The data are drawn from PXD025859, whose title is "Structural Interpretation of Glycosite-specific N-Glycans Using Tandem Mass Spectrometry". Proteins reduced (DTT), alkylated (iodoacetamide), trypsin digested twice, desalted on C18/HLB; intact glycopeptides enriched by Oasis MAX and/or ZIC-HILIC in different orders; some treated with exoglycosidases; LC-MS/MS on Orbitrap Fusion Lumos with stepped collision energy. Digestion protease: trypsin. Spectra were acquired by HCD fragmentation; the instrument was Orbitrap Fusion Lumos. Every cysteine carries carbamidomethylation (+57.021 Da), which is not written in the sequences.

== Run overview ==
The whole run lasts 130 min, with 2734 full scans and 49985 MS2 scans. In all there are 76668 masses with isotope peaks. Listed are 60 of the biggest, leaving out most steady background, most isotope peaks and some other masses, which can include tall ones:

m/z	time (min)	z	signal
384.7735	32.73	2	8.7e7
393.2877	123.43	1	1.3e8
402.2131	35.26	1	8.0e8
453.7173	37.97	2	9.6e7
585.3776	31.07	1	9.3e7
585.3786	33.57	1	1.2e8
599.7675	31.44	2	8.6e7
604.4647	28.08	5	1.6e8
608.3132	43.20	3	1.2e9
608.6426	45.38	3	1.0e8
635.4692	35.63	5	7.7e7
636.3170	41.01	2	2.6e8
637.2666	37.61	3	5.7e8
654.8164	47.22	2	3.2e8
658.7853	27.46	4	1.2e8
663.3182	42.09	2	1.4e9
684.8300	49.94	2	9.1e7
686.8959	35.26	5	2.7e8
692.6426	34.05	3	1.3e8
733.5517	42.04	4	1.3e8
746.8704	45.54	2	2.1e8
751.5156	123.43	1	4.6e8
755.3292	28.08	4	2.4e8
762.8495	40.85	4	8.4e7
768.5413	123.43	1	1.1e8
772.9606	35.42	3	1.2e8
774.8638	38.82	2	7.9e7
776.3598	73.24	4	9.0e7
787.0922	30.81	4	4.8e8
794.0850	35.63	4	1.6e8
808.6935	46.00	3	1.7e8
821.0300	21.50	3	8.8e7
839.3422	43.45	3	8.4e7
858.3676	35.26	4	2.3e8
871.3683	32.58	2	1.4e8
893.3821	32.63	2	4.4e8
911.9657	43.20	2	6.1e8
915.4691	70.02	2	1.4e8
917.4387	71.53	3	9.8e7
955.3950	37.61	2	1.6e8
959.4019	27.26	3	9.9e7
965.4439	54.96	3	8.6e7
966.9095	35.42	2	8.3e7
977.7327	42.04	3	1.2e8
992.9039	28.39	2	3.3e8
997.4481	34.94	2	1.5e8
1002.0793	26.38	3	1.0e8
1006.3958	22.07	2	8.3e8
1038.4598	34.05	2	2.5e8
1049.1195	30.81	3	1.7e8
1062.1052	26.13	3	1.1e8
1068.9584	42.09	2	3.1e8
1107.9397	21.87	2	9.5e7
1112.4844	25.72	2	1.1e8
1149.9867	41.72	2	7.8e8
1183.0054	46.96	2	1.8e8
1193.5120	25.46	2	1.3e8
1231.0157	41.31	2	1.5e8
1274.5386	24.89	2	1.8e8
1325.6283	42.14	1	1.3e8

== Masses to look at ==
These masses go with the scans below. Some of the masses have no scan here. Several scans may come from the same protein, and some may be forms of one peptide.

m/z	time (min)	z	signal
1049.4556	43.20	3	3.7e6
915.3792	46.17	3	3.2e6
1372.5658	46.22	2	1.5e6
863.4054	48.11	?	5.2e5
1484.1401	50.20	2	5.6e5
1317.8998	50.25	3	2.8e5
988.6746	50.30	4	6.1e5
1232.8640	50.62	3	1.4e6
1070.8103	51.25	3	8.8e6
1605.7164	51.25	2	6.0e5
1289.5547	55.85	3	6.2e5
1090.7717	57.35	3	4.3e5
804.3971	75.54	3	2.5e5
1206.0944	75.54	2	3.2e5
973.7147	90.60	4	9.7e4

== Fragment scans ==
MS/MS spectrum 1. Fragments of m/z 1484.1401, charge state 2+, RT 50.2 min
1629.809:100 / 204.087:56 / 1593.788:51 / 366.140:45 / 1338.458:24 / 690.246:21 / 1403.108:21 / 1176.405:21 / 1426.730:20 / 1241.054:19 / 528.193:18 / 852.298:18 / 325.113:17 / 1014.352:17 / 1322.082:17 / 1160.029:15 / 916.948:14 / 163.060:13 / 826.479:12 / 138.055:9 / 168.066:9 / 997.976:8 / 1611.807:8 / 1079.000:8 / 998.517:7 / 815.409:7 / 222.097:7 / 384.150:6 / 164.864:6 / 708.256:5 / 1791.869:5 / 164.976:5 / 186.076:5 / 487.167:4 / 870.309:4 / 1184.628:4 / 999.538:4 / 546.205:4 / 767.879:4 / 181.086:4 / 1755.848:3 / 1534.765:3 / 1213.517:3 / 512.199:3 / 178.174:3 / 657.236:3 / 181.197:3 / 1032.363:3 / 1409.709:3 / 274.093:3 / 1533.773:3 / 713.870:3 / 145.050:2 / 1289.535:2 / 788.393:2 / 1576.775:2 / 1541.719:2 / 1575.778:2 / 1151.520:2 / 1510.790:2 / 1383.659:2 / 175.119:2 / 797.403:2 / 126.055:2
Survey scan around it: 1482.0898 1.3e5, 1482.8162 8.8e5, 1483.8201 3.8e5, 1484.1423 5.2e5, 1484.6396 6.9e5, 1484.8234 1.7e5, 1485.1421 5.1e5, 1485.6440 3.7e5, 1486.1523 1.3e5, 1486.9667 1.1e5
Best hit: NQSVGDPNVDLIR plus an N-glycan near 1541 Da; its composition is open
Estimated probability: 90%
Alternative assignments: none
Source protein: Lysosome membrane protein 2 (Scarb2, O35114)
Peaks accounted for:
175.119	y1
826.479	y7
998.517	y9
1184.628	y11
138.055	HexNAc fragment oxonium
168.066	HexNAc-2H2O oxonium
186.076	HexNAc-H2O oxonium
204.087	HexNAc oxonium
366.140	HexHexNAc oxonium
528.193	Hex2HexNAc oxonium
713.870	Y0^2
815.409	Y1^2
916.948	Y2^2
997.976	Y3^2
1079.000	Y4^2
1160.029	Y5^2
1426.730	Y0
1629.809	Y1
384.150	int(GDPN)

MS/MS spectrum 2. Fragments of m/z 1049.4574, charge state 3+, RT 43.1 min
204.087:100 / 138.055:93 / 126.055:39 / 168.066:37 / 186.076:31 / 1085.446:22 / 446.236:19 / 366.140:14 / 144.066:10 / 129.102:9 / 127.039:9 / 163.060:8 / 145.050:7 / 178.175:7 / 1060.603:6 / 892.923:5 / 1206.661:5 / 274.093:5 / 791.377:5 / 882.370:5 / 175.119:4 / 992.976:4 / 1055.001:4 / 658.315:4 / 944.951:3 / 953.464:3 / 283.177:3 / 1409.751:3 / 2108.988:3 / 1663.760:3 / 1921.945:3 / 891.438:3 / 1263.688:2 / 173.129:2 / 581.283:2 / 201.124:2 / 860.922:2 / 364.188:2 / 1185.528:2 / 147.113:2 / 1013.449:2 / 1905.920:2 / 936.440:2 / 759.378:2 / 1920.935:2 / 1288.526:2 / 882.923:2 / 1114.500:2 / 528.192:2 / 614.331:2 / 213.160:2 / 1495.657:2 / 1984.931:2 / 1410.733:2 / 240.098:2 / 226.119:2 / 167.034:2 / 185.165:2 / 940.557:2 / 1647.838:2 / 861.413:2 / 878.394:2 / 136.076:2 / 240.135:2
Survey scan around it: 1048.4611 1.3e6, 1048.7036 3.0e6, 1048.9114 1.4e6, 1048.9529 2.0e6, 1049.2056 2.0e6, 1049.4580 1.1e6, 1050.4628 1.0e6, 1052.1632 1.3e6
Best hit: ISPGKNATGM(+15.99)EVGWYR, glycosylated (about 1362 Da of glycan, composition uncertain), taking the precursor as the M+2 isotope peak
Estimated probability: 90%
Alternative assignments: none
Source protein: Myelin-oligodendrocyte glycoprotein (Mog, Q61885)
Peaks accounted for:
175.119	y1
581.283	y4
1013.449	y8
1114.500	y9
1185.528	y10
791.377	y14^2
201.124	b2
759.378	y14-CH4SO^2
173.129	a2
138.055	HexNAc fragment oxonium
144.066	HexNAc fragment oxonium
168.066	HexNAc-2H2O oxonium
186.076	HexNAc-H2O oxonium
204.087	HexNAc oxonium
366.140	HexHexNAc oxonium
528.192	Hex2HexNAc oxonium
891.438	Y0^2
992.976	Y1^2
1984.931	Y1
283.177	int(PGK)
136.076	imm. Y

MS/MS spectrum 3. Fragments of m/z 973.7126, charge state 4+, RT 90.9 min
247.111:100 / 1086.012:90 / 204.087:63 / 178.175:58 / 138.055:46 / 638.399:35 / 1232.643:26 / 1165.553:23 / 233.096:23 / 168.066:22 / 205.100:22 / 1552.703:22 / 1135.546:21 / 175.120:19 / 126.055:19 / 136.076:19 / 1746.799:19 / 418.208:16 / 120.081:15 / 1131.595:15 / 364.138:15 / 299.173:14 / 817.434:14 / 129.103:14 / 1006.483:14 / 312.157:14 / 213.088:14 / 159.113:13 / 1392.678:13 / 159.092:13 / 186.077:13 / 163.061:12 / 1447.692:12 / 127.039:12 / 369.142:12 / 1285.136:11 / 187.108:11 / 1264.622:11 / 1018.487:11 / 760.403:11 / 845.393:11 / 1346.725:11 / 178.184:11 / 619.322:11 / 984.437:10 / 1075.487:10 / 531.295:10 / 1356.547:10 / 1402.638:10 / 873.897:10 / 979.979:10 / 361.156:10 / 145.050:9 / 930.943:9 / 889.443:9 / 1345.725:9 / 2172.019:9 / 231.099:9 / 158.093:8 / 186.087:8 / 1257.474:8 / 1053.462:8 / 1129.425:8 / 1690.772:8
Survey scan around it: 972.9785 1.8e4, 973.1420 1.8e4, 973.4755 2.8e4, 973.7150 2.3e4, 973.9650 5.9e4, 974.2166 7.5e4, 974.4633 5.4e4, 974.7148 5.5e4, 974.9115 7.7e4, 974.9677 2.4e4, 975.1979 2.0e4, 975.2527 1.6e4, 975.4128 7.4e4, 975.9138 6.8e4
Best hit: TMMACGGSIQTSVNALVPDVLGHCQVFEETQIGGER
Estimated probability: 90%
Alternative assignments: none
Source protein: T-complex protein 1 subunit eta (Cct7, P80313)
Peaks accounted for:
175.120	y1
418.208	y4
531.295	y5
760.403	y7
889.443	y8
1018.487	y9
1165.553	y10
1264.622	y11
1392.678	y12
1552.703	y13
845.393	y14^2
1746.799	y15
873.897	y15^2
979.979	y17^2
1086.012	y19^2
1135.546	y20^2
233.096	b2
364.138	b3
158.093	y1-NH3
205.100	a2
299.173	int(NAL)
312.157	int(VPD)
619.322	int(PDVLGH)
120.081	imm. F

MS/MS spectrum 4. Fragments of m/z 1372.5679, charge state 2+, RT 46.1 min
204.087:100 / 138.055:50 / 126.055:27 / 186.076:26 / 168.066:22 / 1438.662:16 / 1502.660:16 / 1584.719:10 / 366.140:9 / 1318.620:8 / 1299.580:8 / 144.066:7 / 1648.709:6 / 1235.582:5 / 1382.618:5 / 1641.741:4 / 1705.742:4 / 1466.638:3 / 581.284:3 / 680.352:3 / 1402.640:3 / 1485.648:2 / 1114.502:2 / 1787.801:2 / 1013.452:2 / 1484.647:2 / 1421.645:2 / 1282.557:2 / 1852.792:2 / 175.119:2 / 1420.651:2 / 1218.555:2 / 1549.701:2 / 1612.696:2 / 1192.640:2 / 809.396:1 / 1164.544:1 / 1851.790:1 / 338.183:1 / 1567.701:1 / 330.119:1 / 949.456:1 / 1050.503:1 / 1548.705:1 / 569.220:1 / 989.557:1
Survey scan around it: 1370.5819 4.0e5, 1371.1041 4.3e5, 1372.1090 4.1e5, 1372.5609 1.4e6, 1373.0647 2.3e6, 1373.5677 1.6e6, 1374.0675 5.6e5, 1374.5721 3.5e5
Best hit: N(+1444.53)ATGM(+15.99)EVGWYR
Estimated probability: 90%
Alternative assignments: none
Source protein: Myelin-oligodendrocyte glycoprotein (Mog, Q61885)
Peaks accounted for:
175.119	y1
338.183	y2
581.284	y4
680.352	y5
809.396	y6
1013.452	y8
1114.502	y9
949.456	y8-CH4SO
1050.503	y9-CH4SO
138.055	HexNAc fragment oxonium
144.066	HexNAc fragment oxonium
168.066	HexNAc-2H2O oxonium
186.076	HexNAc-H2O oxonium
204.087	HexNAc oxonium
366.140	HexHexNAc oxonium
1299.580	Y0
1502.660	Y1
1648.709	Y1+Fuc
1705.742	Y2
1851.790	Y2+Fuc
1852.792	Y2+Fuc M+1

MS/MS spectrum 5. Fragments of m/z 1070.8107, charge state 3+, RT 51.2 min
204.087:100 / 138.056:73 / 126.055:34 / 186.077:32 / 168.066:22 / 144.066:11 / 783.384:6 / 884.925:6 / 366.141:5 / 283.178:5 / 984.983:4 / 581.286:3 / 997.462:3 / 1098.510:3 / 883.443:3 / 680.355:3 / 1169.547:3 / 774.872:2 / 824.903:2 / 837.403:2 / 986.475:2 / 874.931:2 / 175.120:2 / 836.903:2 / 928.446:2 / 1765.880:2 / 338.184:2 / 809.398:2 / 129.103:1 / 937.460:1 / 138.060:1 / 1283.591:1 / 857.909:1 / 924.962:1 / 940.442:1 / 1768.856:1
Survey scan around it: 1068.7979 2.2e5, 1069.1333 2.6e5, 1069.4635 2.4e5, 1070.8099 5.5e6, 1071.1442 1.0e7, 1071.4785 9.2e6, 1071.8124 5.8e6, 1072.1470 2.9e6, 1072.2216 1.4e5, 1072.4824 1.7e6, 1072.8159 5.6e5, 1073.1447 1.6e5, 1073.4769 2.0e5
Best hit: ISPGKNATGMEVGWYR with an N-glycan of about 1445 Da, composition not settled
Estimated probability: 90%
Alternative assignments: none
Source protein: Myelin-oligodendrocyte glycoprotein (Mog, Q61885)
Peaks accounted for:
175.120	y1
338.184	y2
581.286	y4
680.355	y5
809.398	y6
940.442	y7
997.462	y8
1098.510	y9
1169.547	y10
1283.591	y11
783.384	y14^2
774.872	y14-NH3^2
138.056	HexNAc fragment oxonium
144.066	HexNAc fragment oxonium
168.066	HexNAc-2H2O oxonium
186.077	HexNAc-H2O oxonium
204.087	HexNAc oxonium
366.141	HexHexNAc oxonium
883.443	Y0^2
984.983	Y1^2
1765.880	Y0
283.178	int(PGK)

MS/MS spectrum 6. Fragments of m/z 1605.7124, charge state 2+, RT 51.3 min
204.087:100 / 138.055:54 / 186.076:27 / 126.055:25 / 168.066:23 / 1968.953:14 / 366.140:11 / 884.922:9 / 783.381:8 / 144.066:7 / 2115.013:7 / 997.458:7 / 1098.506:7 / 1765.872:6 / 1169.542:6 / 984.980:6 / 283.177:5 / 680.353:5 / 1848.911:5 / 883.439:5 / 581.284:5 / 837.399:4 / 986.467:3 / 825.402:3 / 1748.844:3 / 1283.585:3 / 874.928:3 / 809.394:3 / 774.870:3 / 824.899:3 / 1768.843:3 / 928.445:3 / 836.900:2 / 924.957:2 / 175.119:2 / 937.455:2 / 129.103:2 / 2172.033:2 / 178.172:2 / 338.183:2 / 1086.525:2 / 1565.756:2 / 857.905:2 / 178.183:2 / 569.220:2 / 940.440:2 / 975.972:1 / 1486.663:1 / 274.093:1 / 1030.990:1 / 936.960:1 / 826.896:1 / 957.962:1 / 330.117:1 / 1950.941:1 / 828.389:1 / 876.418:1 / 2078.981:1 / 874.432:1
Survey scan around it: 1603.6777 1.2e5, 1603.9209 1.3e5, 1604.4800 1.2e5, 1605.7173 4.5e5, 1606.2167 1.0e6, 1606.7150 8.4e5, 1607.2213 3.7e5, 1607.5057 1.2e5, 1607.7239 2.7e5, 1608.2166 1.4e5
Best hit: ISPGKN(+1444.53)ATGMEVGWYR
Estimated probability: 90%
Alternative assignments: none
Source protein: Myelin-oligodendrocyte glycoprotein (Mog, Q61885)
Peaks accounted for:
175.119	y1
338.183	y2
581.284	y4
680.353	y5
809.394	y6
940.440	y7
997.458	y8
1098.506	y9
1169.542	y10
1283.585	y11
1565.756	y14
783.381	y14^2
826.896	y15^2
1086.525	b11
774.870	y14-NH3^2
138.055	HexNAc fragment oxonium
144.066	HexNAc fragment oxonium
168.066	HexNAc-2H2O oxonium
186.076	HexNAc-H2O oxonium
204.087	HexNAc oxonium
366.140	HexHexNAc oxonium
883.439	Y0^2
984.980	Y1^2
1765.872	Y0
1968.953	Y1
2115.013	Y1+Fuc
2172.033	Y2
283.177	int(PGK)

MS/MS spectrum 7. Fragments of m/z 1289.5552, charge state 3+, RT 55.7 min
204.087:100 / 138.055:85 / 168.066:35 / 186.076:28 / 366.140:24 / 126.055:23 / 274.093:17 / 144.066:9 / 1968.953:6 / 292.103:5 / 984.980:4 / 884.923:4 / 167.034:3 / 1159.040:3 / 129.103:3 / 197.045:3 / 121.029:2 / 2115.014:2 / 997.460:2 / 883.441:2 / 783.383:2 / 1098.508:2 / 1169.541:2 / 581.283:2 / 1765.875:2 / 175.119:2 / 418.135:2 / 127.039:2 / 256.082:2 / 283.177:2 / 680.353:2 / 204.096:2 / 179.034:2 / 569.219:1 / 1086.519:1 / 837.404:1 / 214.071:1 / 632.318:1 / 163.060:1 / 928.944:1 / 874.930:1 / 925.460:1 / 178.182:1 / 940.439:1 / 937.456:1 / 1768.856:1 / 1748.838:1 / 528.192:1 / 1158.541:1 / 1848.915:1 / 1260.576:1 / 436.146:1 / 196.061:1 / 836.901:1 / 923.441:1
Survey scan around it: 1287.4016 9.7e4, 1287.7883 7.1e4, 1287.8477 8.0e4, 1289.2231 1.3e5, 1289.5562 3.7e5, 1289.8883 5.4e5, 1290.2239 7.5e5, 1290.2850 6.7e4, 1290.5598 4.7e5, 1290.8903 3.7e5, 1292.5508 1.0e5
Best hit: ISPGKN(+2100.76)ATGMEVGWYR
Estimated probability: 90%
Alternative assignments: none
Source protein: Myelin-oligodendrocyte glycoprotein (Mog, Q61885)
Peaks accounted for:
175.119	y1
581.283	y4
680.353	y5
940.439	y7
997.460	y8
1098.508	y9
1169.541	y10
783.383	y14^2
1086.519	b11
138.055	HexNAc fragment oxonium
144.066	HexNAc fragment oxonium
168.066	HexNAc-2H2O oxonium
186.076	HexNAc-H2O oxonium
204.087	HexNAc oxonium
274.093	NeuAc-H2O oxonium
292.103	NeuAc oxonium
366.140	HexHexNAc oxonium
528.192	Hex2HexNAc oxonium
883.441	Y0^2
984.980	Y1^2
1765.875	Y0
1968.953	Y1
2115.014	Y1+Fuc
283.177	int(PGK)

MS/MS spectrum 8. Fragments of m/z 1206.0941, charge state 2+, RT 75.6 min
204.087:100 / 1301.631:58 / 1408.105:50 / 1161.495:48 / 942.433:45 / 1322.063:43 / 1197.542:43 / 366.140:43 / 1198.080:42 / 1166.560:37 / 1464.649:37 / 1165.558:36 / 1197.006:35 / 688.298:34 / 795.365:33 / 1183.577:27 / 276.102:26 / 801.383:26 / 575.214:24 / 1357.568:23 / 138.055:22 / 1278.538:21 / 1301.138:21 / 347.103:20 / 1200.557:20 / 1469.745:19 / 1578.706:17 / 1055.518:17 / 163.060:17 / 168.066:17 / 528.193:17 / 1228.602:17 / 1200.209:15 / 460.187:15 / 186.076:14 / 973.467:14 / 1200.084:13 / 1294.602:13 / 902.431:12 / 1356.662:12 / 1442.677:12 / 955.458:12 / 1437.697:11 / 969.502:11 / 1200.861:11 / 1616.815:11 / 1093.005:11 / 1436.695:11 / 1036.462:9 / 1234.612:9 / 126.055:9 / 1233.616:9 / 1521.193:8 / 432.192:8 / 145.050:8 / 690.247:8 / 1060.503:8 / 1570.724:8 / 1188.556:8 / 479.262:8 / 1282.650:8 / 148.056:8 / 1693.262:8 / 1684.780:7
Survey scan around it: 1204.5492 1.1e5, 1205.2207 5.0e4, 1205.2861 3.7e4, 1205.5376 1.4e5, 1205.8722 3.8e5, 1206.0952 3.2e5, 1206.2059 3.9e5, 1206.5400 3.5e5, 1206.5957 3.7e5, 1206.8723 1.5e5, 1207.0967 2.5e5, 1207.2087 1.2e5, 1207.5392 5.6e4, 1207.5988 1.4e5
Best hit: ILIADSNNQCVQIFSNDGQFK
Estimated probability: 99%
Alternative assignments: none
Source protein: Tripartite motif-containing protein 2 (Trim2, Q9ESN6)
Peaks accounted for:
479.262	y4
795.365	y7
942.433	y8
1055.518	y9
1183.577	y10
1282.650	y11
1442.677	y12
1570.724	y13
1684.780	y14
1036.462	y18^2
1093.005	y19^2
969.502	b9
1228.602	b11
1356.662	b12
1469.745	b13
1616.815	b14
1165.558	y10-H2O
1166.560	y10-NH3

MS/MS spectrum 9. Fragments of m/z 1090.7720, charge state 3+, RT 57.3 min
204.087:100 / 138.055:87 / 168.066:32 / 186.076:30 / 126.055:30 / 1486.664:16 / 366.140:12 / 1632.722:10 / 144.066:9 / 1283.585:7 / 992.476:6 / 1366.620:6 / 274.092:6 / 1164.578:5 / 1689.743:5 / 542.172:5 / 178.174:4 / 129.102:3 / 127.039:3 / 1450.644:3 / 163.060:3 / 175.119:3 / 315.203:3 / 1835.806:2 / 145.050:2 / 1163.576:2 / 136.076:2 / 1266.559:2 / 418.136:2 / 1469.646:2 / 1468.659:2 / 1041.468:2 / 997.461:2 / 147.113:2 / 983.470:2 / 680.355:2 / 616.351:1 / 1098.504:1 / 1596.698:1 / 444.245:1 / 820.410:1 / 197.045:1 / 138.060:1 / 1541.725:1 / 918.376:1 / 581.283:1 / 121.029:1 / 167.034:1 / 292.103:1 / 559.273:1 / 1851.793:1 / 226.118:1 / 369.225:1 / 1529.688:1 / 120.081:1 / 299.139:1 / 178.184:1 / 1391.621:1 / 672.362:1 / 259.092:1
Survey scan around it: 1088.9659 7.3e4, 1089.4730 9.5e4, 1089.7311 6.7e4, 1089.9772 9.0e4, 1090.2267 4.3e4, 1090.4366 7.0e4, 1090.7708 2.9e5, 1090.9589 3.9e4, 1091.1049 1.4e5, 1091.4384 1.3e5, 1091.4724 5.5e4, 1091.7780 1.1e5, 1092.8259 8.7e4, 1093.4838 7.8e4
Best hit: N(+1985.70)ATGMEVGWYR isolated at M+1
Estimated probability: 90%
Alternative assignments: none
Source protein: Myelin-oligodendrocyte glycoprotein (Mog, Q61885)
Peaks accounted for:
175.119	y1
581.283	y4
680.355	y5
997.461	y8
1098.504	y9
138.055	HexNAc fragment oxonium
144.066	HexNAc fragment oxonium
168.066	HexNAc-2H2O oxonium
186.076	HexNAc-H2O oxonium
204.087	HexNAc oxonium
274.092	NeuAc-H2O oxonium
292.103	NeuAc oxonium
366.140	HexHexNAc oxonium
1283.585	Y0
1486.664	Y1
1632.722	Y1+Fuc
1689.743	Y2
1835.806	Y2+Fuc
1851.793	Y3
136.076	imm. Y

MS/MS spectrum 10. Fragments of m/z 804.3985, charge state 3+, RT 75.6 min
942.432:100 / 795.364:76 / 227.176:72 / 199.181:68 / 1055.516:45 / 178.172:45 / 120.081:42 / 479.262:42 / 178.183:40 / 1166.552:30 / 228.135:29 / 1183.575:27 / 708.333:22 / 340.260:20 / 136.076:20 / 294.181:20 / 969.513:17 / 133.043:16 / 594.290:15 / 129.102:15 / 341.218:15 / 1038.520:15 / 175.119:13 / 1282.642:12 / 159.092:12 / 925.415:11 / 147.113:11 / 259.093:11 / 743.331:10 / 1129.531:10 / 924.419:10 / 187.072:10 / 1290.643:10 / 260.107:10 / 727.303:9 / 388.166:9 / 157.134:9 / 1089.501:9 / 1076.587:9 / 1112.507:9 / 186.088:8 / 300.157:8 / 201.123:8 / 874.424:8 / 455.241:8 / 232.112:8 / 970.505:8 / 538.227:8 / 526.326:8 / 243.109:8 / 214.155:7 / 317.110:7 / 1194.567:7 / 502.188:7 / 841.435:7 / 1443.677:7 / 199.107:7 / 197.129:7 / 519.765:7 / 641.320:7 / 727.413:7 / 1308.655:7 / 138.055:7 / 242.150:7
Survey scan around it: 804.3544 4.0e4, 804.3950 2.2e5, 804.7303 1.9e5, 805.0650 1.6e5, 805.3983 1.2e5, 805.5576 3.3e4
Same neutral mass as scan 8, at another charge and at about the same time. Shared peaks include that scan's y4, y7, y8, y9, y10 and y11.
Best hit: ILIADSNNQCVQIFSNDGQFK
Estimated probability: 99%
Alternative assignments: none
Source protein: Tripartite motif-containing protein 2 (Trim2, Q9ESN6)
Peaks accounted for:
147.113	y1
294.181	y2
479.262	y4
594.290	y5
708.333	y6
795.364	y7
942.432	y8
1055.516	y9
1183.575	y10
1282.642	y11
227.176	b2
340.260	b3
526.326	b5
841.435	b8
1129.531	b10
129.102	y1-H2O
924.419	y8-H2O
1166.552	y10-NH3
1112.507	b10-NH3
199.181	a2
186.088	int(GQ)
187.072	int(AD)
214.155	int(QI-CO)
228.135	int(VQ)
232.112	int(CV-CO)
242.150	int(QI)
243.109	int(NQ)
260.107	int(CV)
300.157	int(IAD)
317.110	int(DSN)
341.218	int(VQI)
388.166	int(QCV)
120.081	imm. F
133.043	imm. C(cam)
925.415	y8-H2O M+1

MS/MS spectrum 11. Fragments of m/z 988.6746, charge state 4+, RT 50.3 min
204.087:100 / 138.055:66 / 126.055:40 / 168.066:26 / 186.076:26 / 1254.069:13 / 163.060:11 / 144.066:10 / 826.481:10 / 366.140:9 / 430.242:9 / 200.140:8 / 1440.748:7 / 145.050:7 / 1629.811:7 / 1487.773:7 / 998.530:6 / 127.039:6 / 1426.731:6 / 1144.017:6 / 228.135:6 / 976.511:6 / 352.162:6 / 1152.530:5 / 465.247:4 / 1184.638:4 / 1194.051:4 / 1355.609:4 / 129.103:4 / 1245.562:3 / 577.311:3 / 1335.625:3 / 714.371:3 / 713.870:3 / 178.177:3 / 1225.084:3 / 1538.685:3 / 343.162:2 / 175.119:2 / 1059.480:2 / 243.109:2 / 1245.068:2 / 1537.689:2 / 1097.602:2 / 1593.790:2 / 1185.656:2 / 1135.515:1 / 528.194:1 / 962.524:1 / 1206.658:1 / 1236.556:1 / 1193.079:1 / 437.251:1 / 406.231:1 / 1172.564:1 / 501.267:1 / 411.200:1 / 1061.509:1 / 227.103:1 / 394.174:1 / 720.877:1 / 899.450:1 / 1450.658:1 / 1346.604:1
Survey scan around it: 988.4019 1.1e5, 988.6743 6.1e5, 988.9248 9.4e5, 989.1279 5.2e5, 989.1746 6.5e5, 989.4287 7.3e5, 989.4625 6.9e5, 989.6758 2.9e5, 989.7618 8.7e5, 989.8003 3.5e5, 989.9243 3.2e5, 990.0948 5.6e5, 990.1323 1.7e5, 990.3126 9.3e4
Best hit: NQSVGDPNVDLIR with an N-glycan of about 2524 Da, composition not settled, taking the precursor as the M+1 isotope peak
Estimated probability: 90%
Alternative assignments: none
Source protein: Lysosome membrane protein 2 (Scarb2, O35114)
Peaks accounted for:
175.119	y1
826.481	y7
998.530	y9
1097.602	y10
1184.638	y11
243.109	b2
411.200	b4-H2O
138.055	HexNAc fragment oxonium
144.066	HexNAc fragment oxonium
168.066	HexNAc-2H2O oxonium
186.076	HexNAc-H2O oxonium
204.087	HexNAc oxonium
366.140	HexHexNAc oxonium
528.194	Hex2HexNAc oxonium
713.870	Y0^2
1426.731	Y0
1629.811	Y1
714.371	Y0^2 M+1

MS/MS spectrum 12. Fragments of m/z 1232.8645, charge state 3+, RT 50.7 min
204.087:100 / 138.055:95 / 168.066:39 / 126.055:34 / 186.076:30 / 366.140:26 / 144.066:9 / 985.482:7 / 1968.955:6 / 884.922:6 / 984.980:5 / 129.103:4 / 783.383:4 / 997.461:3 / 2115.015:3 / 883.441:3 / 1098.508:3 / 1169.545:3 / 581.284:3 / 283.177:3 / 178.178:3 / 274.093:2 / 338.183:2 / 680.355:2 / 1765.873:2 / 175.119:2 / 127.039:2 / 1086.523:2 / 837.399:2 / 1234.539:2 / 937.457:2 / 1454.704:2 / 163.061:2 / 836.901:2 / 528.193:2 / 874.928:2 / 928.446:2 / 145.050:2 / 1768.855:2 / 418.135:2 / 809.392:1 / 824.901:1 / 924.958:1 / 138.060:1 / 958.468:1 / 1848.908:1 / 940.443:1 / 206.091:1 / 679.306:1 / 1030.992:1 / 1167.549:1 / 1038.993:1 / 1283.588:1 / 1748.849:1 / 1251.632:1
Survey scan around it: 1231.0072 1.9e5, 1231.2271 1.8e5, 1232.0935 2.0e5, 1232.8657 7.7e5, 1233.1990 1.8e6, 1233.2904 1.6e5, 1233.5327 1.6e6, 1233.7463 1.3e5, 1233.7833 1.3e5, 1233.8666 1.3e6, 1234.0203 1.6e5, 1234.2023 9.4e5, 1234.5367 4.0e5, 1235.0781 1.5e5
Best hit: ISPGKN(+1930.69)ATGMEVGWYR
Estimated probability: 90%
Alternative assignments: none
Source protein: Myelin-oligodendrocyte glycoprotein (Mog, Q61885)
Peaks accounted for:
175.119	y1
338.183	y2
581.284	y4
680.355	y5
809.392	y6
940.443	y7
997.461	y8
1098.508	y9
1169.545	y10
1283.588	y11
783.383	y14^2
1086.523	b11
138.055	HexNAc fragment oxonium
144.066	HexNAc fragment oxonium
168.066	HexNAc-2H2O oxonium
186.076	HexNAc-H2O oxonium
204.087	HexNAc oxonium
366.140	HexHexNAc oxonium
528.193	Hex2HexNAc oxonium
883.441	Y0^2
984.980	Y1^2
1167.549	Y3^2
1765.873	Y0
1968.955	Y1
2115.015	Y1+Fuc
283.177	int(PGK)
985.482	Y1^2 M+1

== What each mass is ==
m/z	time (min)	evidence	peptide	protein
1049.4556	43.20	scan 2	ISPGKNATGM(+15.99)EVGWYR, glycosylated (about 1362 Da of glycan, composition uncertain), taking the precursor as the M+2 isotope peak	Mog
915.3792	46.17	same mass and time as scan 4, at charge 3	N(+1444.53)ATGM(+15.99)EVGWYR	Mog
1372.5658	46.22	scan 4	N(+1444.53)ATGM(+15.99)EVGWYR	Mog
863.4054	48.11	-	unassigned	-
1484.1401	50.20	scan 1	NQSVGDPNVDLIR plus an N-glycan near 1541 Da; its composition is open	Scarb2
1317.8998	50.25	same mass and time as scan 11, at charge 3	NQSVGDPNVDLIR plus an N-glycan near 2524 Da; its composition is open, taking the precursor as the M+1 isotope peak	Scarb2
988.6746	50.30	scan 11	NQSVGDPNVDLIR with an N-glycan of about 2524 Da, composition not settled, taking the precursor as the M+1 isotope peak	Scarb2
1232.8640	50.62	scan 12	ISPGKN(+1930.69)ATGMEVGWYR	Mog
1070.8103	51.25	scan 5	ISPGKNATGMEVGWYR plus an N-glycan near 1445 Da; its composition is open	Mog
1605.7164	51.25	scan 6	ISPGKN(+1444.53)ATGMEVGWYR	Mog
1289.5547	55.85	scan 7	ISPGKN(+2100.76)ATGMEVGWYR	Mog
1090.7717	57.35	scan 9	N(+1985.70)ATGMEVGWYR isolated at M+1	Mog
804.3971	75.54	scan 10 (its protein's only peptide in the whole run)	ILIADSNNQCVQIFSNDGQFK	Trim2 (rests on one peptide)
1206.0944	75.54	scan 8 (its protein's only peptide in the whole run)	ILIADSNNQCVQIFSNDGQFK	Trim2 (rests on one peptide)
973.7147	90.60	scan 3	TMMACGGSIQTSVNALVPDVLGHCQVFEETQIGGER	Cct7

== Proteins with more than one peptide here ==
- Scans 2, 4, 5, 6, 7, 9 and 12: 2 peptides of Myelin-oligodendrocyte glycoprotein (Mog, Q61885). These scans cover residues 54-69 of its 246 residues.